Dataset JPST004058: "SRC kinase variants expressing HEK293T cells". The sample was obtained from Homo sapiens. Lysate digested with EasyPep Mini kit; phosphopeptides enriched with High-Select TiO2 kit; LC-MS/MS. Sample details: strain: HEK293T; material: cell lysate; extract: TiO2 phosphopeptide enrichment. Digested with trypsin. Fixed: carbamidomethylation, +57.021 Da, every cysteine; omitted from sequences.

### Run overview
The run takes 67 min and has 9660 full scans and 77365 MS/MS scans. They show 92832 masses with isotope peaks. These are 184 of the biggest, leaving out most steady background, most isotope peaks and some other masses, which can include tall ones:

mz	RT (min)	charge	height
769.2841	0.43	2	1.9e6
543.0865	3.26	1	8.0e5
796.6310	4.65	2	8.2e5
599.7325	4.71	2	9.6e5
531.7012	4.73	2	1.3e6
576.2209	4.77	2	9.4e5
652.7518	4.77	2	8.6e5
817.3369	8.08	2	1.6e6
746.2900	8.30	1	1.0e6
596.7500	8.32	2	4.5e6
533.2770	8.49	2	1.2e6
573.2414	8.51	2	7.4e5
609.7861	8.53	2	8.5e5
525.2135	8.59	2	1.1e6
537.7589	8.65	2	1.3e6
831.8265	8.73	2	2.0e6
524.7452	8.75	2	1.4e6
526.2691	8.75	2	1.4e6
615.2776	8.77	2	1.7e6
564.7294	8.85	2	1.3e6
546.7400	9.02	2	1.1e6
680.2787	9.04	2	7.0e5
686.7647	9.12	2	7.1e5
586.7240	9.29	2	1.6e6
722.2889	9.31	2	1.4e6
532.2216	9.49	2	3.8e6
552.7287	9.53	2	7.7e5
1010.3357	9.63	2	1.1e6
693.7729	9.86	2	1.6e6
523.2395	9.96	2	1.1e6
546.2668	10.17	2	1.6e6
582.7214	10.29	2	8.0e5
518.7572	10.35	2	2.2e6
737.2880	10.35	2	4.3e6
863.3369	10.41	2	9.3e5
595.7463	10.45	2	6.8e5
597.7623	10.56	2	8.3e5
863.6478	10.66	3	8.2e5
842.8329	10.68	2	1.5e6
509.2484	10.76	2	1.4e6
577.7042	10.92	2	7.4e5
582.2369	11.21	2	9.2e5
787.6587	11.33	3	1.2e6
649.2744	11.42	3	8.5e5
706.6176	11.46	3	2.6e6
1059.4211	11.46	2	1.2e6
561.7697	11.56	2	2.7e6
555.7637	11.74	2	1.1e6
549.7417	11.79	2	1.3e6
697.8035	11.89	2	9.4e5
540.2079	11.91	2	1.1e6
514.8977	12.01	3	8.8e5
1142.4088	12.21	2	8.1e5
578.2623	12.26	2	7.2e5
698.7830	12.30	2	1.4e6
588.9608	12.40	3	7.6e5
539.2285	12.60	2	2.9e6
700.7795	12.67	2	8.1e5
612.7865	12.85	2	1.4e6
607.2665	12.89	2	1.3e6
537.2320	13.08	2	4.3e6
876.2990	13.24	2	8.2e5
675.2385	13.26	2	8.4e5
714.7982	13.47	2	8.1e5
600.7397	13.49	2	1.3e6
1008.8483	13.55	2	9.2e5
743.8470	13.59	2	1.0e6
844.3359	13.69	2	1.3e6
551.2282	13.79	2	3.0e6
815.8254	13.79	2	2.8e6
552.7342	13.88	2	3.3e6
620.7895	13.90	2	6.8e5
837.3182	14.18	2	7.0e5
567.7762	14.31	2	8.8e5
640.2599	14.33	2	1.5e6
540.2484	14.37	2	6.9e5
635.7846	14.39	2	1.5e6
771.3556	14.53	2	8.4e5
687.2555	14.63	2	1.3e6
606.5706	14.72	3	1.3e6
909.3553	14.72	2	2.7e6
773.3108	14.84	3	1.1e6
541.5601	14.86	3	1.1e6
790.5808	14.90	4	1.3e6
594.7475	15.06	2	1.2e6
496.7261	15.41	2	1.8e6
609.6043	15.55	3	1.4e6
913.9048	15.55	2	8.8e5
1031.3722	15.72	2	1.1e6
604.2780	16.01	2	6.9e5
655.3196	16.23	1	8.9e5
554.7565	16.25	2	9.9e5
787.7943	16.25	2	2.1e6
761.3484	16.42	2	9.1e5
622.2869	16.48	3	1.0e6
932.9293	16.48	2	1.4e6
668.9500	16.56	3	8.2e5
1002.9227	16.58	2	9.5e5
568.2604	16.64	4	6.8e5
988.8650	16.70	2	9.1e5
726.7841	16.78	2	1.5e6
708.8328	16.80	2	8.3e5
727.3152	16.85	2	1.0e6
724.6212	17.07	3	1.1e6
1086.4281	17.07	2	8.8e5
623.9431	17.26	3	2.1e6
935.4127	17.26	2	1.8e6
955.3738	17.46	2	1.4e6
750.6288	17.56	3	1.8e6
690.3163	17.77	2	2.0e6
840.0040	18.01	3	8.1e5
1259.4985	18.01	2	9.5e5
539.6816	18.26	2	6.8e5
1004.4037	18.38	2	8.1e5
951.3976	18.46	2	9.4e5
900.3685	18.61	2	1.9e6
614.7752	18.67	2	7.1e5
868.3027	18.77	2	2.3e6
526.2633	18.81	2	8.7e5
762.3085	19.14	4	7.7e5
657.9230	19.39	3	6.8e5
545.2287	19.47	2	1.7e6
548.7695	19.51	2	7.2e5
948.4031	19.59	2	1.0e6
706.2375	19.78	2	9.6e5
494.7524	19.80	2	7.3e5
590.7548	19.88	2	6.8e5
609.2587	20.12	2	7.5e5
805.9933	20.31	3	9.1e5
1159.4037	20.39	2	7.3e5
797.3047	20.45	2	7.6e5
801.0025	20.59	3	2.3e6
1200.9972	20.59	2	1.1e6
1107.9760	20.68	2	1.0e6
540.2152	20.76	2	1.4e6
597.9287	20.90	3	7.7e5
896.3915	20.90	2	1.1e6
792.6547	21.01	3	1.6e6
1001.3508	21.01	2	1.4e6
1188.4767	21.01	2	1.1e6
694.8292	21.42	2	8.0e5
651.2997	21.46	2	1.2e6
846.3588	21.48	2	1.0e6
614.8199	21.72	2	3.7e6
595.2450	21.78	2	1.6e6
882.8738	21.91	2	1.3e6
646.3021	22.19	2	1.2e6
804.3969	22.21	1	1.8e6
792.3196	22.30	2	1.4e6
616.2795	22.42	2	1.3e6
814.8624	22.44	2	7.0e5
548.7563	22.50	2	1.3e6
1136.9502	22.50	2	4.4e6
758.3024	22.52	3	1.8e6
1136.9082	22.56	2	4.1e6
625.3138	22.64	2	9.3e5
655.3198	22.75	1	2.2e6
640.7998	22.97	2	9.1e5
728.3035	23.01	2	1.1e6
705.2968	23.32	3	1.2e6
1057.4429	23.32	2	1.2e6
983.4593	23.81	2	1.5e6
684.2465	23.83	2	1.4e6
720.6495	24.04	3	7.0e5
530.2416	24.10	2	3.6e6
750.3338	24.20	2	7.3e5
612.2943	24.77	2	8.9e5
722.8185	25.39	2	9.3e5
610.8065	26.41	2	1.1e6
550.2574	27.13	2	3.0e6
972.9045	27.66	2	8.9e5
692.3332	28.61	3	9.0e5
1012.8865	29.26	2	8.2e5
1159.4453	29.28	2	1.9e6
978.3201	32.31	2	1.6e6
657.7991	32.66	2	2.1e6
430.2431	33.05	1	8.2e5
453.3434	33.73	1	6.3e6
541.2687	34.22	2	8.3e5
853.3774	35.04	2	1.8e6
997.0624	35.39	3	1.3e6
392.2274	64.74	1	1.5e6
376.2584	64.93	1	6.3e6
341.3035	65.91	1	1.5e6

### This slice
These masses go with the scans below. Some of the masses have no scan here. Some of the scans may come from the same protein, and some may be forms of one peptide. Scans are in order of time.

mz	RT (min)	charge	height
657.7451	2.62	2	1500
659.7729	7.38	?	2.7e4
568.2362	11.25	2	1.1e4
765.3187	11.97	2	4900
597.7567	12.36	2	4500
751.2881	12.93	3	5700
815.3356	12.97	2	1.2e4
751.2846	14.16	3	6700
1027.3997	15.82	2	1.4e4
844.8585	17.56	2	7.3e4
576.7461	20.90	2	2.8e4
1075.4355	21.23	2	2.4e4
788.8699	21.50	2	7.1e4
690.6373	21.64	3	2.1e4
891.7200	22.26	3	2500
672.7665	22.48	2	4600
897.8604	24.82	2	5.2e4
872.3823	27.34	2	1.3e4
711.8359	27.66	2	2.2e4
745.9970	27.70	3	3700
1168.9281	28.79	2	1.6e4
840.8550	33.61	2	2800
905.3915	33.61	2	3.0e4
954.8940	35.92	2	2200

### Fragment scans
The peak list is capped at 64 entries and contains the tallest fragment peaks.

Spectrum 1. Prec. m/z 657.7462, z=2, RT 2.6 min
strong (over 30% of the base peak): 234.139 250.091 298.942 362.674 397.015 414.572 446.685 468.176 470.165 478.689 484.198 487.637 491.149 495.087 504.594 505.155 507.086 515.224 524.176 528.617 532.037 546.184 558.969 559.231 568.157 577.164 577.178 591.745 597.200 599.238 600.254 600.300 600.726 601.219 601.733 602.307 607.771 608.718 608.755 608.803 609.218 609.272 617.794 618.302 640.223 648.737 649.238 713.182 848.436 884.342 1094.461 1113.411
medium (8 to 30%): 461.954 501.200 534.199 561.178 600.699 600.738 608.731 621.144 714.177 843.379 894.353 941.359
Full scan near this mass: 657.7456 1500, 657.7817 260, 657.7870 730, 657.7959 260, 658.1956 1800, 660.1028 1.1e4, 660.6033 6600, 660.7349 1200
Sequence: NSDGGS[Phospho]DPETQK, 85% / other, 15%
From: WW domain-binding protein 4 (WBP4, O75554)
Matched peaks: 600.726 -> y11(2+); 602.307 -> y5; 608.755 -> parent-H3PO4(2+); 648.737 -> parent-H2O(2+); 649.238 -> parent-NH3(2+); 713.182 -> b7; 843.379 -> y8-H3PO4; 884.342 -> y7; 941.359 -> y8; 1113.411 -> y10

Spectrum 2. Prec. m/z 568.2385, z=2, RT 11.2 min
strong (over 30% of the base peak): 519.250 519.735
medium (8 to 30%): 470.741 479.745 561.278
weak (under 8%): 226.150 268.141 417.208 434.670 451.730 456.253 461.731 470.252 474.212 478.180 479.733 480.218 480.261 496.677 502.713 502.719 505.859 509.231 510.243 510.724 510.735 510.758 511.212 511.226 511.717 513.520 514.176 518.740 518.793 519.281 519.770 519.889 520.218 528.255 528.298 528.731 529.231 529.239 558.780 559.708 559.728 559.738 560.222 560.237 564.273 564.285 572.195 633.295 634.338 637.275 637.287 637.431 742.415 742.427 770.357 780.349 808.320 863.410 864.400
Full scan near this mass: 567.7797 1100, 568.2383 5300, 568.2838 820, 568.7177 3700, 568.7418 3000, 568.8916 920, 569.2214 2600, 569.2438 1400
Sequence: [Gln->pyro-Glu]-QRHS[Phospho]YPER, 98%
From: GTPase-activating protein and VPS9 domain-containing protein 1 (GAPVD1, Q14C86)
Matched peaks: 268.141 -> b2; 434.670 -> y6(2+); 474.212 -> b4-H3PO4; 519.250 -> parent-H3PO4(2+); 559.728 -> parent-NH3(2+); 564.273 -> y4; 572.195 -> b4; 633.295 -> y5-H3PO4; 637.287 -> b5-H3PO4; 770.357 -> y6-H3PO4

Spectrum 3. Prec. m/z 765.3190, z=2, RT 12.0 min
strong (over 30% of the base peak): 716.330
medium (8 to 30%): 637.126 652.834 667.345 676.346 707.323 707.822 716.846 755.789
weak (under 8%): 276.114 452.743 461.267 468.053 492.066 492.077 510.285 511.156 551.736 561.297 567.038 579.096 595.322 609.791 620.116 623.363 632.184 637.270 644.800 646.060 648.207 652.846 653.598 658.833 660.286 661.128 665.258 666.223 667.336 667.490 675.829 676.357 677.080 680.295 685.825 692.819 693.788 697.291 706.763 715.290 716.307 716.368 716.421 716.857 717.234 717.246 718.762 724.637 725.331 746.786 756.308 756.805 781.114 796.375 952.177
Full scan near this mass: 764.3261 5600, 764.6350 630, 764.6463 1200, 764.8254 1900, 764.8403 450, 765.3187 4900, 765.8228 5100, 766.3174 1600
Sequence: GSS[Phospho]AQHSPSS[Phospho]LRR, 25% / GSS[Phospho]AQHSPS[Phospho]SLRR, 25% / GS[Phospho]SAQHSPSS[Phospho]LRR, 15% / GS[Phospho]SAQHSPS[Phospho]SLRR, 10% / other, 25%
The peaks do not settle the modification site.
From: Endonuclease/exonuclease/phosphatase family domain-containing protein 1 (EEPD1, Q7L9B9), if the peptide is right
Matched peaks (first sequence): 511.156 -> b5; 609.791 -> y10(2+); 637.270 -> b7-H3PO4; 648.207 -> b6; 716.330 -> parent-H3PO4(2+); 717.234 -> b7-H2O; 756.308 -> parent-H2O(2+); 756.805 -> parent-NH3(2+)

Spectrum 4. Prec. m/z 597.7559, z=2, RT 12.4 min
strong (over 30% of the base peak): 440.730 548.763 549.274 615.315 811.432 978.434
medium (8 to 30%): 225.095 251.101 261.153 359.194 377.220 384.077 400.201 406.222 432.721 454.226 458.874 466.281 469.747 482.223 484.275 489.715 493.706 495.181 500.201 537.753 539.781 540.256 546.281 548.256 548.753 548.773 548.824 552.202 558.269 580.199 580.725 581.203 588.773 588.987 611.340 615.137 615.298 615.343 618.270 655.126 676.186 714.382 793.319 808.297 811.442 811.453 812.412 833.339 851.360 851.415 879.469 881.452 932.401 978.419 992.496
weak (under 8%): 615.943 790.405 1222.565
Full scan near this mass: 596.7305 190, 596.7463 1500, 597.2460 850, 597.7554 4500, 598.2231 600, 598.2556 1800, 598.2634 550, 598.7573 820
Sequence: SES[Phospho]PVPQNEK, 90%
From: Bromodomain adjacent to zinc finger domain protein 2B (BAZ2B, Q9UIF8)
Matched peaks: 384.077 -> b3; 406.222 -> y7(2+); 440.730 -> y8-H3PO4(2+); 482.223 -> b5-H3PO4; 489.715 -> y8(2+); 548.763 -> parent-H3PO4(2+); 580.199 -> b5; 615.315 -> y5; 714.382 -> y6; 811.432 -> y7; 978.434 -> y8

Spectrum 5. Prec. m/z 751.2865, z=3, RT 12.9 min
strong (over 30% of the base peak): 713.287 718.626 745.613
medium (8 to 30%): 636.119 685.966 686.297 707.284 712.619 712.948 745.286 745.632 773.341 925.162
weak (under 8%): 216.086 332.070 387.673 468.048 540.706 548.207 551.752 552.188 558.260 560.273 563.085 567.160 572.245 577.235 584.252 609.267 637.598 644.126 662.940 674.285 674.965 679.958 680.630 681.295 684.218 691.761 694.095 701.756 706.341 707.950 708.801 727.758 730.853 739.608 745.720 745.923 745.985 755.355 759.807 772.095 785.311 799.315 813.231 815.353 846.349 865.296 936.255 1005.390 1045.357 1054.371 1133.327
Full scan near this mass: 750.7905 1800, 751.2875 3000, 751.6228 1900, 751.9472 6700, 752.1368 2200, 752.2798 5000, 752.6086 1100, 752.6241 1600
Sequence: QRGSET[Phospho]DT[Phospho]DSEIHESASDK, 40% / QRGS[Phospho]ET[Phospho]DTDSEIHESASDK, 25% / QRGS[Phospho]ETDT[Phospho]DSEIHESASDK, 15% / other, 20%
The peaks do not settle the modification site.
From: Protein PRRC2C (PRRC2C, Q9Y520), if the peptide is right
Matched peaks (first sequence): 551.752 -> y10(2+); 558.260 -> b5; 567.160 -> b9-NH3(2+); 609.267 -> y11(2+); 718.626 -> parent-H3PO4(3+); 745.286 -> parent-H2O(3+); 745.613 -> parent-NH3(3+); 759.807 -> b13-H3PO4(2+); 773.341 -> y7; 1133.327 -> b9-NH3

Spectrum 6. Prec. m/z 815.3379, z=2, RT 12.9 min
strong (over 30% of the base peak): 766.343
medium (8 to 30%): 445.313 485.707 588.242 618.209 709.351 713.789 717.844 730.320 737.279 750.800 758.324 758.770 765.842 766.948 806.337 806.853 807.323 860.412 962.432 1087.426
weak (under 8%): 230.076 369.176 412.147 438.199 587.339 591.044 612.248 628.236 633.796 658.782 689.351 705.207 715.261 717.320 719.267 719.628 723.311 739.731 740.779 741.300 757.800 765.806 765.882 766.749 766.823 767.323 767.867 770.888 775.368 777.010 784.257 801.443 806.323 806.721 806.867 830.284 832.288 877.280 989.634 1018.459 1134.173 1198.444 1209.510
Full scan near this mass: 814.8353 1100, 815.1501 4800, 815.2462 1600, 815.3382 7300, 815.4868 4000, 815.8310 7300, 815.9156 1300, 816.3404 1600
Sequence: DGGALEEKDSDGAAS[Phospho]K, 70% / DGGALEEKDS[Phospho]DGAASK, 20%
The peaks do not settle the modification site.
From: Zinc finger protein castor homolog 1 (CASZ1, Q86V15)
Matched peaks (first sequence): 230.076 -> b3; 628.236 -> y6; 658.782 -> b14(2+); 715.261 -> y7; 766.343 -> parent-H3PO4(2+); 806.337 -> parent-H2O(2+); 830.284 -> y8; 860.412 -> y9-H3PO4; 1087.426 -> y10; 1198.444 -> y11-H2O

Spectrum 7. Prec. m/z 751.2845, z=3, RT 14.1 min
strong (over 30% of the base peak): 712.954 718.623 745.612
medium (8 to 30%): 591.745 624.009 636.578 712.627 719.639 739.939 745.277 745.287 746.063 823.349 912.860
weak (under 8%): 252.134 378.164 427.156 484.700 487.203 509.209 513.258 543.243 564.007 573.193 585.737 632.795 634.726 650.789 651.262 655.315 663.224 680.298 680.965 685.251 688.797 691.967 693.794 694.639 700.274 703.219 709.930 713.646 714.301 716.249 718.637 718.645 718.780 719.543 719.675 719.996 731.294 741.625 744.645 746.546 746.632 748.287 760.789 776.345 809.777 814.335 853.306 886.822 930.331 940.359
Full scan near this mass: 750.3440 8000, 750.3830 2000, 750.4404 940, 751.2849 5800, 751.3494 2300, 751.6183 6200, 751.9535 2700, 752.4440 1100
Sequence: QRGS[Phospho]ETDTDSEIHES[Phospho]ASDK, 35% / QRGS[Phospho]ETDTDSEIHESAS[Phospho]DK, 20% / QRGSET[Phospho]DTDSEIHES[Phospho]ASDK, 10% / QRGSET[Phospho]DTDSEIHESAS[Phospho]DK, 5% / other, 30%
The peaks do not settle the modification site.
From: Protein PRRC2C (PRRC2C, Q9Y520), if the peptide is right
Matched peaks (first sequence): 378.164 -> y7-H3PO4(2+); 427.156 -> y7(2+); 591.745 -> y10(2+); 634.726 -> b11-H2O(2+); 650.789 -> y12-H3PO4(2+); 700.274 -> b12(2+); 716.249 -> y6; 718.623 -> parent-H3PO4(3+); 745.277 -> parent-H2O(3+); 745.612 -> parent-NH3(3+); 748.287 -> y13-H2O(2+); 823.349 -> y15-H3PO4(2+); 853.306 -> y7

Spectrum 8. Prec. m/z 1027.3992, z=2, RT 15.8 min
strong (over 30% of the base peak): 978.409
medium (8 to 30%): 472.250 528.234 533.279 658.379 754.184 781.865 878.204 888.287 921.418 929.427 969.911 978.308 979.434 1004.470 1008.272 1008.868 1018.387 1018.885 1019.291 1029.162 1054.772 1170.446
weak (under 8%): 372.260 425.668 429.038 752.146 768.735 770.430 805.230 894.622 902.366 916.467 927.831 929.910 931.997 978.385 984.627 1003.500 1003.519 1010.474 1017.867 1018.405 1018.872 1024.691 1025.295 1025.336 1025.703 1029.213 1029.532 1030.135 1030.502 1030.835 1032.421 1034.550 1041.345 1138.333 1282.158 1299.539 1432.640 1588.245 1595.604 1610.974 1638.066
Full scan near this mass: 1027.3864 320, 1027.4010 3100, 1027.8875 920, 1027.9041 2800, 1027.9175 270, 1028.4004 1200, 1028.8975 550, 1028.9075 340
Sequence: S[Phospho]EEISES[Phospho]ESEETNAPKK, 55% / SEEIS[Phospho]ES[Phospho]ESEETNAPKK, 25% / other, 20%
The peaks do not settle the modification site.
From: Atrophin-1 (ATN1, P54259), if the peptide is right
Matched peaks (first sequence): 372.260 -> y3; 528.234 -> b5-H3PO4; 658.379 -> y6; 916.467 -> y8; 978.409 -> parent-H3PO4(2+); 1003.500 -> y9; 1018.387 -> parent-H2O(2+); 1018.885 -> parent-NH3(2+); 1299.539 -> y11

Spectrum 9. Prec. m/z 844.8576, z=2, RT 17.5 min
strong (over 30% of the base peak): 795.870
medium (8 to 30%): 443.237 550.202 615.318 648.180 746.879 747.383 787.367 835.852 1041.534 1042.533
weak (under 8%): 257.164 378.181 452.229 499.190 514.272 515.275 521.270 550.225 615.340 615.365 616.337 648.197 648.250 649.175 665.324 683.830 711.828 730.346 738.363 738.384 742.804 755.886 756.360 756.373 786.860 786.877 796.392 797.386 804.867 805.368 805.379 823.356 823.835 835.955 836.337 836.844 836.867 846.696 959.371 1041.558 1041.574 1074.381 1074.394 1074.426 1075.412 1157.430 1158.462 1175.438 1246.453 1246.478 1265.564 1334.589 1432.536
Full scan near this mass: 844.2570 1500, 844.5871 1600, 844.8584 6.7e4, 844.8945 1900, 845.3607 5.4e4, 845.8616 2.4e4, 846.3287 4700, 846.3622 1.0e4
Sequence: KQS[Phospho]GS[Phospho]PTLDTAPNGR, 99%
From: Sodium-dependent neutral amino acid transporter B(0)AT2 (SLC6A15, Q9H2J7)
Matched peaks: 257.164 -> b2; 443.237 -> y4; 514.272 -> y5; 521.270 -> y10(2+); 550.202 -> b5-H3PO4; 615.318 -> y6; 648.180 -> b5; 730.346 -> y7; 795.870 -> parent-H3PO4(2+); 835.852 -> parent-H2O(2+); 836.337 -> parent-NH3(2+); 836.844 -> parent-NH3(2+)+i; 959.371 -> b8; 1041.534 -> y10; 1042.533 -> y10+i; 1074.394 -> b9; 1157.430 -> b10-H2O; 1175.438 -> b10; 1246.478 -> b11; 1265.564 -> y12; 1334.589 -> y13-H3PO4; 1432.536 -> y13

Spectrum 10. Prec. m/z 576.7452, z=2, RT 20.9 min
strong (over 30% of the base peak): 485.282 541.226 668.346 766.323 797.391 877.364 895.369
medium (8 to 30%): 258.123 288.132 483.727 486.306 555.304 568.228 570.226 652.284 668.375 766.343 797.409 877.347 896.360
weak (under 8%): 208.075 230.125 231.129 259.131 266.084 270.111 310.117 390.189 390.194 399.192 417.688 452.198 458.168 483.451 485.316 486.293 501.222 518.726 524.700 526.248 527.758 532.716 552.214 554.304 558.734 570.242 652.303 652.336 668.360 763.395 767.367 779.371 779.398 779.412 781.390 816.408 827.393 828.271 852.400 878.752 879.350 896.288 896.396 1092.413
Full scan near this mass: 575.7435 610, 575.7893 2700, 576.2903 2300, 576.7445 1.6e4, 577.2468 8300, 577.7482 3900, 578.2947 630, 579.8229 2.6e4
Sequence: AWENS[Phospho]PNVR, 99%
From: Protein PRRC2C (PRRC2C, Q9Y520)
Matched peaks: 230.125 -> a2; 258.123 -> b2; 485.282 -> y4; 527.758 -> parent-H3PO4(2+); 532.716 -> y8-NH3(2+); 541.226 -> y8(2+); 554.304 -> y5-H3PO4; 568.228 -> parent-NH3(2+); 570.226 -> b5-H3PO4; 652.284 -> y5; 668.346 -> y6-H3PO4; 766.323 -> y6; 797.391 -> y7-H3PO4; 895.369 -> y7

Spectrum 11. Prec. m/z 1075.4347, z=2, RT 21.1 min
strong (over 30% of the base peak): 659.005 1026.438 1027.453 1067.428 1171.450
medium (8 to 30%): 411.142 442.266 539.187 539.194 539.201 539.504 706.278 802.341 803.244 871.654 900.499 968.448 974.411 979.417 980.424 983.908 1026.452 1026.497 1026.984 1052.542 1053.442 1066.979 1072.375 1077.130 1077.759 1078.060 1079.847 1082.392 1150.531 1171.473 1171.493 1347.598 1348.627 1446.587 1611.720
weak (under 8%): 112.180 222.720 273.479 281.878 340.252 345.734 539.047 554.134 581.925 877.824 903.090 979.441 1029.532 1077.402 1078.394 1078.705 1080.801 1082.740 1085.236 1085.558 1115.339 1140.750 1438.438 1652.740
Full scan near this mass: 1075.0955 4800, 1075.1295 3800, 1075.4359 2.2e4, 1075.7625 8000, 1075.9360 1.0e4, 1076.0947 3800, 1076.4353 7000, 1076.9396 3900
Sequence: RSS[Phospho]QPS[Phospho]PTAVPASDS[Phospho]PPTK, 20% / RS[Phospho]SQPS[Phospho]PTAVPASDS[Phospho]PPTK, 20% / RSS[Phospho]QPS[Phospho]PTAVPAS[Phospho]DSPPTK, 5% / other, 55%
The peaks do not settle the modification site.
From: MAP7 domain-containing protein 1 (MAP7D1, Q3KQU3), if the peptide is right
Matched peaks (first sequence): 411.142 -> b3; 442.266 -> y4; 539.194 -> b4; 706.278 -> y6-H2O; 803.244 -> b6; 974.411 -> b9-H3PO4; 979.417 -> y9; 980.424 -> y9+i; 1026.452 -> parent-H3PO4(2+); 1072.375 -> b9; 1171.450 -> b10; 1347.598 -> y13

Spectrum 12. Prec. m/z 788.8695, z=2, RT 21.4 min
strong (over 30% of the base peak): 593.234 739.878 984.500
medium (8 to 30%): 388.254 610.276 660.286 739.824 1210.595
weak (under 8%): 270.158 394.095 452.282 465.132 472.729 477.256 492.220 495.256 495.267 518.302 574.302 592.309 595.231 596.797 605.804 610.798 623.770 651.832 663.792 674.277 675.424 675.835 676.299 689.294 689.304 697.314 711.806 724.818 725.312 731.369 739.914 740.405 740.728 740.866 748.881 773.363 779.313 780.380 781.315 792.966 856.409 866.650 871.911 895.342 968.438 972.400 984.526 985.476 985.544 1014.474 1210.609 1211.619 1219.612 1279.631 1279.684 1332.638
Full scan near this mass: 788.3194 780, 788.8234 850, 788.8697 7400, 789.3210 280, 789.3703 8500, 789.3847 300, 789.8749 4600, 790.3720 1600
Sequence: KAS[Phospho]PEPPDSAEGALK, 99%
From: Probable E3 ubiquitin-protein ligase IRF2BPL (IRF2BPL, Q9H1B7)
Matched peaks: 388.254 -> y4; 495.256 -> b5-H3PO4; 592.309 -> b6-H3PO4; 593.234 -> b5; 596.797 -> y12-H2O(2+); 605.804 -> y12(2+); 610.276 -> b13-H3PO4(2+); 675.835 -> y14-H3PO4(2+); 689.304 -> y13(2+); 724.818 -> y14(2+); 739.878 -> parent-H3PO4(2+); 773.363 -> y8-NH3; 984.500 -> y10; 1210.595 -> y12; 1279.631 -> y13-H3PO4; 1332.638 -> b14-H3PO4

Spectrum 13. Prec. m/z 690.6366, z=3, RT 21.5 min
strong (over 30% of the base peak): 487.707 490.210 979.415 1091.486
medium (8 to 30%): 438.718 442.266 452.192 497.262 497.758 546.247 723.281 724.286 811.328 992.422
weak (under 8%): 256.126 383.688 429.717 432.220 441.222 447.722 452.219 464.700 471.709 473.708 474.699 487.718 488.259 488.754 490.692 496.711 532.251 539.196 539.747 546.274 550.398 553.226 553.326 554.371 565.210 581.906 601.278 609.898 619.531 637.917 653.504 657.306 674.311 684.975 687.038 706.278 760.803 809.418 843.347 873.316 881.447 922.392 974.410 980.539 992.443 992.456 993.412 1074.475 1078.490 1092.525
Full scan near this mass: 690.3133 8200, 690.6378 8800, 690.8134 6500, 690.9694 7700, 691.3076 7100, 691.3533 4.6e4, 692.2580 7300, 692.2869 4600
Sequence: RS[Phospho]SQPSPTAVPASDS[Phospho]PPTK, 40% / RSS[Phospho]QPSPTAVPASDS[Phospho]PPTK, 35% / RSSQPS[Phospho]PTAVPASDS[Phospho]PPTK, 10% / other, 15%
The peaks do not settle the modification site.
From: MAP7 domain-containing protein 1 (MAP7D1, Q3KQU3)
Matched peaks (first sequence): 441.222 -> b4-H3PO4; 442.266 -> y4; 447.722 -> b9-H3PO4(2+); 452.192 -> b8-H2O(2+); 487.707 -> b9-H2O(2+); 490.210 -> y9(2+); 496.711 -> b9(2+); 497.262 -> b10-H3PO4(2+); 539.196 -> b4; 539.747 -> y10(2+); 546.247 -> b10(2+); 674.311 -> y13(2+); 706.278 -> y6-H2O; 723.281 -> b6; 724.286 -> y6; 811.328 -> y7; 881.447 -> y9-H3PO4; 974.410 -> b9-H2O; 979.415 -> y9; 992.422 -> b9; 1074.475 -> b10-NH3; 1078.490 -> y10; 1091.486 -> b10

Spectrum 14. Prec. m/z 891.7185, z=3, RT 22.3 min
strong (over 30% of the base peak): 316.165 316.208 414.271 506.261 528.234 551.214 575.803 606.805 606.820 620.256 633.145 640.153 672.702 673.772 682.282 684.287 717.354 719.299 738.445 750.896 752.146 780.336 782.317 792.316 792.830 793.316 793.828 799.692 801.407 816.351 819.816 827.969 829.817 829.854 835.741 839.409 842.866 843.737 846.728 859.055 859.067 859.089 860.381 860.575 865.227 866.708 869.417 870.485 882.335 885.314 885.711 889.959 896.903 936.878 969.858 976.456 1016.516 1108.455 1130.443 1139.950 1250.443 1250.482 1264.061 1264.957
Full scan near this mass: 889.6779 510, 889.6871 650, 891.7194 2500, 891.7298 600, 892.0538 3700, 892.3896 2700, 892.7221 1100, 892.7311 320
Sequence: RACAS[Phospho]PSAQVEGS[Phospho]PVAGSDGSQPAVK, 75% / RACAS[Phospho]PS[Phospho]AQVEGSPVAGSDGSQPAVK, 10% / RACASPS[Phospho]AQVEGS[Phospho]PVAGSDGSQPAVK, 5%
The peaks do not settle the modification site.
From: Leucine-rich repeat and WD repeat-containing protein 1 (LRWD1, Q9UFC0)
Matched peaks (first sequence): 414.271 -> y4; 528.234 -> b5-H3PO4; 606.820 -> y13(2+); 682.282 -> b13-H3PO4(2+); 780.336 -> b15-H3PO4(2+); 801.407 -> y8; 859.055 -> parent-H3PO4(3+); 885.711 -> parent-H2O(3+); 896.903 -> y18(2+); 936.878 -> b18(2+); 1016.516 -> y11; 1108.455 -> b10; 1130.443 -> b22(2+)

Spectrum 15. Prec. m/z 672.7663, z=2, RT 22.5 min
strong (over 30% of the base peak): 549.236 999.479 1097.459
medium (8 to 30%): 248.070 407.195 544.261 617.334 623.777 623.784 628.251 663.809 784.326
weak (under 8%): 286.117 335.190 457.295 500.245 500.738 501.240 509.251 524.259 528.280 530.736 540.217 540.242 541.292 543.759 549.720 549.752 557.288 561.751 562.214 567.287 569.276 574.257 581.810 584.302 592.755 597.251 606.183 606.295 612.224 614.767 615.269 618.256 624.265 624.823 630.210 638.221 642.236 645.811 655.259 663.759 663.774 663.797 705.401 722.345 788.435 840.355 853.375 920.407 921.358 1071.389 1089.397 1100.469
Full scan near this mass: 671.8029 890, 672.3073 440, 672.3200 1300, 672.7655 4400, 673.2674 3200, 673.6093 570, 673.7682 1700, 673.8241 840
Sequence: CSPSES[Phospho]PLMEK, 95%
From: Sodium-dependent phosphate transporter 1 (SLC20A1, Q8WUM9)
Matched peaks: 248.070 -> b2; 407.195 -> y3; 500.245 -> y9-H3PO4(2+); 540.217 -> y9-H2O(2+); 543.759 -> y10-H3PO4(2+); 544.261 -> y10-H3PO4(2+)+i; 549.236 -> y9(2+); 592.755 -> y10(2+); 617.334 -> y5; 623.777 -> parent-H3PO4(2+); 630.210 -> b6-H3PO4; 663.759 -> parent-H2O(2+); 784.326 -> y6; 840.355 -> b8-H3PO4; 999.479 -> y9-H3PO4; 1097.459 -> y9

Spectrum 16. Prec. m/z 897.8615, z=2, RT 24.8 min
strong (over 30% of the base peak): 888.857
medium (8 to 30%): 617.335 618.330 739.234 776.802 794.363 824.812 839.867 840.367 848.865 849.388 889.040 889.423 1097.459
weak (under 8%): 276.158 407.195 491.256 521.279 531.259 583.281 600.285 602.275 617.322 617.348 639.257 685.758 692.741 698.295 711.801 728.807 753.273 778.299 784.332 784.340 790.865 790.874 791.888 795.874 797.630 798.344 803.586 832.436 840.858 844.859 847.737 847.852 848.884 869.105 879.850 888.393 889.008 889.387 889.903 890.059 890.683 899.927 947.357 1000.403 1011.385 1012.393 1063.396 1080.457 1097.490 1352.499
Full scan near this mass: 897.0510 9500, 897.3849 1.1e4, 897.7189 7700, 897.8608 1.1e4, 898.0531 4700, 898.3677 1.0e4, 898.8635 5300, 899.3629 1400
Compared with scan 15, the neutral mass is about 450.19 Da heavier. Recurring here: scan 15's y3, y5, y6 and y9.
Sequence: EIKCS[Phospho]PSES[Phospho]PLMEK, 95%
From: Sodium-dependent phosphate transporter 1 (SLC20A1, Q8WUM9)
Matched peaks: 276.158 -> y2; 407.195 -> y3; 531.259 -> b4; 600.285 -> b5-H3PO4; 617.335 -> y5; 685.758 -> b11-H2O(2+); 776.802 -> y12(2+); 784.332 -> y6; 784.340 -> y13-H3PO4(2+); 824.812 -> b13(2+); 848.865 -> parent-H3PO4(2+); 888.857 -> parent-H2O(2+); 1000.403 -> y8; 1011.385 -> b8; 1012.393 -> b8+i; 1097.459 -> y9

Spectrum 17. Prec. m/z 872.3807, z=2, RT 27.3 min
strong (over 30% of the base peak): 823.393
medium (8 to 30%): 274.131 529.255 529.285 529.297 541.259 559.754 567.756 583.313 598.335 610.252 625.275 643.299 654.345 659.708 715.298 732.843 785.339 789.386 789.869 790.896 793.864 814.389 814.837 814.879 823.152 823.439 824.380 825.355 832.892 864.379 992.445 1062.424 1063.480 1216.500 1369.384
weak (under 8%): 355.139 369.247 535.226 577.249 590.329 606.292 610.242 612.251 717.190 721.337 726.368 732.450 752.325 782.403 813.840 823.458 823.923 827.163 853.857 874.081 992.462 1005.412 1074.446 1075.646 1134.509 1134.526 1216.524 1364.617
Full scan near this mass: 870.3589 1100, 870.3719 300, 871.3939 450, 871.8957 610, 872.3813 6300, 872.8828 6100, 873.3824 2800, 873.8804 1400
Sequence: S[Phospho]LTLDAAPDHNPPCR, 55% / SLT[Phospho]LDAAPDHNPPCR, 40%
The peaks do not settle the modification site.
From: Next to BRCA1 gene 1 protein (NBR1, Q14596)
Matched peaks (first sequence): 529.255 -> y4; 567.756 -> y10(2+); 583.313 -> b6-H3PO4; 610.252 -> b5; 625.275 -> y11(2+); 643.299 -> y5; 654.345 -> b7-H3PO4; 752.325 -> b7; 785.339 -> b14(2+); 823.393 -> parent-H3PO4(2+); 992.445 -> y8; 1063.480 -> y9; 1134.509 -> y10

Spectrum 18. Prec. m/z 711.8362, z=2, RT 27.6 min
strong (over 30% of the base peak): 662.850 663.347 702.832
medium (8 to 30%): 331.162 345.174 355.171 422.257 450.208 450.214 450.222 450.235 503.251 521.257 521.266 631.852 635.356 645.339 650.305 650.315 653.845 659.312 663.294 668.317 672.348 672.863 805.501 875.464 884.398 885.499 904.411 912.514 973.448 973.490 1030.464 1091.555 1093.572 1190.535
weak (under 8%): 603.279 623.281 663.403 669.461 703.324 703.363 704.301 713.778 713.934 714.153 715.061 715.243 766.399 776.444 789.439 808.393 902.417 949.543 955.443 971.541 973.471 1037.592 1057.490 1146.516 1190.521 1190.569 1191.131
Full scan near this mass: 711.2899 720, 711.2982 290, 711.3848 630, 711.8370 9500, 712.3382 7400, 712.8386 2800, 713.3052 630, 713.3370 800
Sequence: [Gln->pyro-Glu]-QRSLGPS[Phospho]LATDKS, 90% / [Gln->pyro-Glu]-QRS[Phospho]LGPSLATDKS, 10%
The peaks do not settle the modification site.
From: Thioredoxin-related transmembrane protein 1 (TMX1, Q9H3N1)
Matched peaks (first sequence): 331.162 -> y3-H2O; 345.174 -> TDK internal; 355.171 -> b3; 450.222 -> y4; 503.251 -> y5-H2O; 521.257 -> y5; 650.305 -> b12-H2O(2+); 659.312 -> b12(2+); 662.850 -> parent-H3PO4(2+); 702.832 -> parent-H2O(2+); 703.324 -> parent-NH3(2+); 703.363 -> y7-H3PO4; 875.464 -> b9-H3PO4; 884.398 -> b8-H2O; 902.417 -> b8; 955.443 -> b9-H2O; 973.448 -> b9; 1091.555 -> b11-H3PO4

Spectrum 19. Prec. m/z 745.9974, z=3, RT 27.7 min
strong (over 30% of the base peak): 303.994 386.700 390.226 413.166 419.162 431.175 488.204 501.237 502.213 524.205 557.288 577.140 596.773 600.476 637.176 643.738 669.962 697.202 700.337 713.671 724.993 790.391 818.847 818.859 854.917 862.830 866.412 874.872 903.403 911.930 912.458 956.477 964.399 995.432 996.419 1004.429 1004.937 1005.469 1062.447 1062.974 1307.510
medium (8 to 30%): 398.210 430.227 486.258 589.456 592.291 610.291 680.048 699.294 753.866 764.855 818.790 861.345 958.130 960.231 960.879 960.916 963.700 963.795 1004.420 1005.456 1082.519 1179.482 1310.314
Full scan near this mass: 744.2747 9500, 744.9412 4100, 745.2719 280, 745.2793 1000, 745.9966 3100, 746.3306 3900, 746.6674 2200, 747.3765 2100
Sequence: LDSDAVNTIESQSVS[Phospho]PDHNK, 70% / LDSDAVNTIESQS[Phospho]VSPDHNK, 15% / LDSDAVNTIES[Phospho]QSVSPDHNK, 5%
The peaks do not settle the modification site.
From: tRNA dimethylallyltransferase (TRIT1, Q9H3H1)
Matched peaks (first sequence): 398.210 -> y3; 413.166 -> b4-H2O; 431.175 -> b4; 502.213 -> b5; 610.291 -> y5; 903.403 -> y16(2+); 911.930 -> y17-H3PO4(2+); 960.916 -> y17(2+); 995.432 -> y18-H2O(2+); 1004.429 -> y18(2+); 1004.937 -> y18(2+)+i; 1307.510 -> y11

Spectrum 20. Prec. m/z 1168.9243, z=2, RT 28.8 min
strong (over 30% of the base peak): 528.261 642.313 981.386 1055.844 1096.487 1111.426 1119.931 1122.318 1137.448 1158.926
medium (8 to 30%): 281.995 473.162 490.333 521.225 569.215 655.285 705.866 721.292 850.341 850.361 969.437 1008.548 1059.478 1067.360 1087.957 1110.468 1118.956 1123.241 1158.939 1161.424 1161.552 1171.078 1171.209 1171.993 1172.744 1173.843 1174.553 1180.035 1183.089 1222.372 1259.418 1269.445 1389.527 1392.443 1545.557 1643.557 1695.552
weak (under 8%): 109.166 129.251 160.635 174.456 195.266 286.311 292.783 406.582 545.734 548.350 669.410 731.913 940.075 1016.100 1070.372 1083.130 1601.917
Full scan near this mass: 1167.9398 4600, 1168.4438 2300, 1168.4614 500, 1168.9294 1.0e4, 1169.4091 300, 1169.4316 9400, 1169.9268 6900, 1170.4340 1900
Sequence: ILEGDNGMDS[Phospho]DMEEEADDGSK, 90%
From: Caspase activity and apoptosis inhibitor 1 (CAAP1, Q9H8G2)
Matched peaks: 521.225 -> y5; 528.261 -> b5; 642.313 -> b6; 721.292 -> y7; 850.341 -> y8; 1055.844 -> y19(2+); 1119.931 -> parent-H3PO4(2+); 1389.527 -> b13-H3PO4; 1392.443 -> y12; 1695.552 -> y15

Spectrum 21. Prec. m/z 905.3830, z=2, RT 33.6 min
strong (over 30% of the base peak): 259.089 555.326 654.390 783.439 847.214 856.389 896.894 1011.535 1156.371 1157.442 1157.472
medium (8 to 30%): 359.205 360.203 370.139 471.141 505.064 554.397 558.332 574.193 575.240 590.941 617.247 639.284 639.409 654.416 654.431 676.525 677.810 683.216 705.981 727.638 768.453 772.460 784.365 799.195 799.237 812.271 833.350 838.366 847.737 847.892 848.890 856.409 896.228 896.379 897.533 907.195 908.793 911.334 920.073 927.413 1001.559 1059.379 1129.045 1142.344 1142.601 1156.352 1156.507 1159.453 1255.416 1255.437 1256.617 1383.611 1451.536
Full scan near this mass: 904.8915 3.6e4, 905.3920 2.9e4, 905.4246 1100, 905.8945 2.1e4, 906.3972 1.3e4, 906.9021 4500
Sequence: ES[Phospho]EEDEDLEVPVPSR, 40% / other, 60%
From: cAMP-dependent protein kinase type II-alpha regulatory subunit (PRKAR2A, P13861), if the peptide is right
Matched peaks: 359.205 -> y3; 555.326 -> y5; 654.390 -> y6; 783.439 -> y7; 799.195 -> b6; 856.389 -> parent-H3PO4(2+); 896.228 -> b7-H2O; 896.379 -> parent-H2O(2+); 1011.535 -> y9; 1156.352 -> b9; 1157.442 -> b10-H3PO4; 1255.416 -> b10; 1451.536 -> b12

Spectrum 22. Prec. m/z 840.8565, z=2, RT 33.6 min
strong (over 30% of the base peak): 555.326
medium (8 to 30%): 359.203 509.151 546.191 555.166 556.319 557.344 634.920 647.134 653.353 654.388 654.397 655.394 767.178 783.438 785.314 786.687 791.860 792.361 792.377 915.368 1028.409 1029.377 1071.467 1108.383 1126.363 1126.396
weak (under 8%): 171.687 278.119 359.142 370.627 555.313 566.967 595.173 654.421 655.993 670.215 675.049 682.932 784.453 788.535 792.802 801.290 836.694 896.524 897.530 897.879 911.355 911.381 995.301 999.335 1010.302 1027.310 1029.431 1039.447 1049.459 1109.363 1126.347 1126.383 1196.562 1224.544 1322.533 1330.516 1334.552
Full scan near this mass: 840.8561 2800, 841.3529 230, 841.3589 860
Sequence: S[Phospho]EEDEDLEVPVPSR, 75% / other, 25%
From: cAMP-dependent protein kinase type II-alpha regulatory subunit (PRKAR2A, P13861), if the peptide is right
Matched peaks: 359.203 -> y3; 555.326 -> y5; 654.397 -> y6; 767.178 -> b6-H2O; 783.438 -> y7; 791.860 -> parent-H3PO4(2+); 896.524 -> y8; 1027.310 -> b8; 1028.409 -> b9-H3PO4; 1108.383 -> b9-H2O; 1126.383 -> b9; 1224.544 -> b11-H3PO4

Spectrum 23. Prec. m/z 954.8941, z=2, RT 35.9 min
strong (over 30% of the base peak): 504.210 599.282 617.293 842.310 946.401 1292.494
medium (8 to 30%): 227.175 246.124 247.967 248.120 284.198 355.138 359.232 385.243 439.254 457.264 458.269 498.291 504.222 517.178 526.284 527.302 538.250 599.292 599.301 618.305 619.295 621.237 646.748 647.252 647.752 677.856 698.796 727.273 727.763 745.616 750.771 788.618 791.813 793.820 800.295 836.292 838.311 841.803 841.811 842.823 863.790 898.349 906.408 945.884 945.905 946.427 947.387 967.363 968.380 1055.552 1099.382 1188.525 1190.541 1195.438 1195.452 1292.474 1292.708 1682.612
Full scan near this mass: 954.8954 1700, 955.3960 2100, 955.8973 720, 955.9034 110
Sequence: LLTECPPMMDTEY[Phospho]TK, 95%
From: Exportin-2 (CSE1L, P55060)
Matched peaks: 227.175 -> b2; 439.254 -> b4-H2O; 457.264 -> b4; 504.210 -> LTEC internal; 599.282 -> b5-H2O; 617.293 -> b5; 646.748 -> y10(2+); 647.252 -> y10(2+)+i; 647.752 -> y10(2+)+2i; 841.811 -> y13(2+); 898.349 -> y14(2+); 945.884 -> parent-H2O(2+); 1195.438 -> y9; 1292.494 -> y10; 1682.612 -> y13

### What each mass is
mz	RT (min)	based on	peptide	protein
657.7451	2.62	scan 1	NSDGGS[Phospho]DPETQK	WBP4
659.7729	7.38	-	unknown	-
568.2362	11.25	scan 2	[Gln->pyro-Glu]-QRHS[Phospho]YPER	GAPVD1
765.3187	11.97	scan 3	GSS[Phospho]AQHSPSS[Phospho]LRR (only a guess)	EEPD1, if the peptide is right
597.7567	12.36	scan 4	SES[Phospho]PVPQNEK	BAZ2B
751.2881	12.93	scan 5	QRGSET[Phospho]DT[Phospho]DSEIHESASDK (only a guess)	PRRC2C, if the peptide is right
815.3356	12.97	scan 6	DGGALEEKDSDGAAS[Phospho]K (site uncertain)	CASZ1
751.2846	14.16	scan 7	QRGS[Phospho]ETDTDSEIHES[Phospho]ASDK (only a guess)	PRRC2C, if the peptide is right
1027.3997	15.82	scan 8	S[Phospho]EEISES[Phospho]ESEETNAPKK (uncertain)	ATN1, if the peptide is right
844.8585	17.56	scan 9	KQS[Phospho]GS[Phospho]PTLDTAPNGR	SLC6A15
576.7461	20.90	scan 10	AWENS[Phospho]PNVR	PRRC2C
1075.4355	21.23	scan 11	RSS[Phospho]QPS[Phospho]PTAVPASDS[Phospho]PPTK (only a guess)	MAP7D1, if the peptide is right
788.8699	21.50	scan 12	KAS[Phospho]PEPPDSAEGALK	IRF2BPL
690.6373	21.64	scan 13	RS[Phospho]SQPSPTAVPASDS[Phospho]PPTK (site uncertain)	MAP7D1
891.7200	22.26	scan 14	RACAS[Phospho]PSAQVEGS[Phospho]PVAGSDGSQPAVK (site uncertain)	LRWD1
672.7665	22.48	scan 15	CSPSES[Phospho]PLMEK	SLC20A1
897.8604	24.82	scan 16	EIKCS[Phospho]PSES[Phospho]PLMEK	SLC20A1
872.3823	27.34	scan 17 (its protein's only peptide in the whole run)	S[Phospho]LTLDAAPDHNPPCR (site uncertain)	NBR1 (rests on one peptide)
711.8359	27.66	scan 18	[Gln->pyro-Glu]-QRSLGPS[Phospho]LATDKS (site uncertain)	TMX1
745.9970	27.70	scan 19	LDSDAVNTIESQSVS[Phospho]PDHNK (site uncertain)	TRIT1
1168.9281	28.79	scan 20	ILEGDNGMDS[Phospho]DMEEEADDGSK	CAAP1
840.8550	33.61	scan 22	S[Phospho]EEDEDLEVPVPSR (uncertain)	PRKAR2A, if the peptide is right
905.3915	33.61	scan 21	ES[Phospho]EEDEDLEVPVPSR (only a guess)	PRKAR2A, if the peptide is right
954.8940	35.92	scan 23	LLTECPPMMDTEY[Phospho]TK	CSE1L

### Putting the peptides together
- Scans 15 and 16: 2 peptides of Sodium-dependent phosphate transporter 1 (SLC20A1, Q8WUM9). These scans cover residues 261-274 of its 679 residues.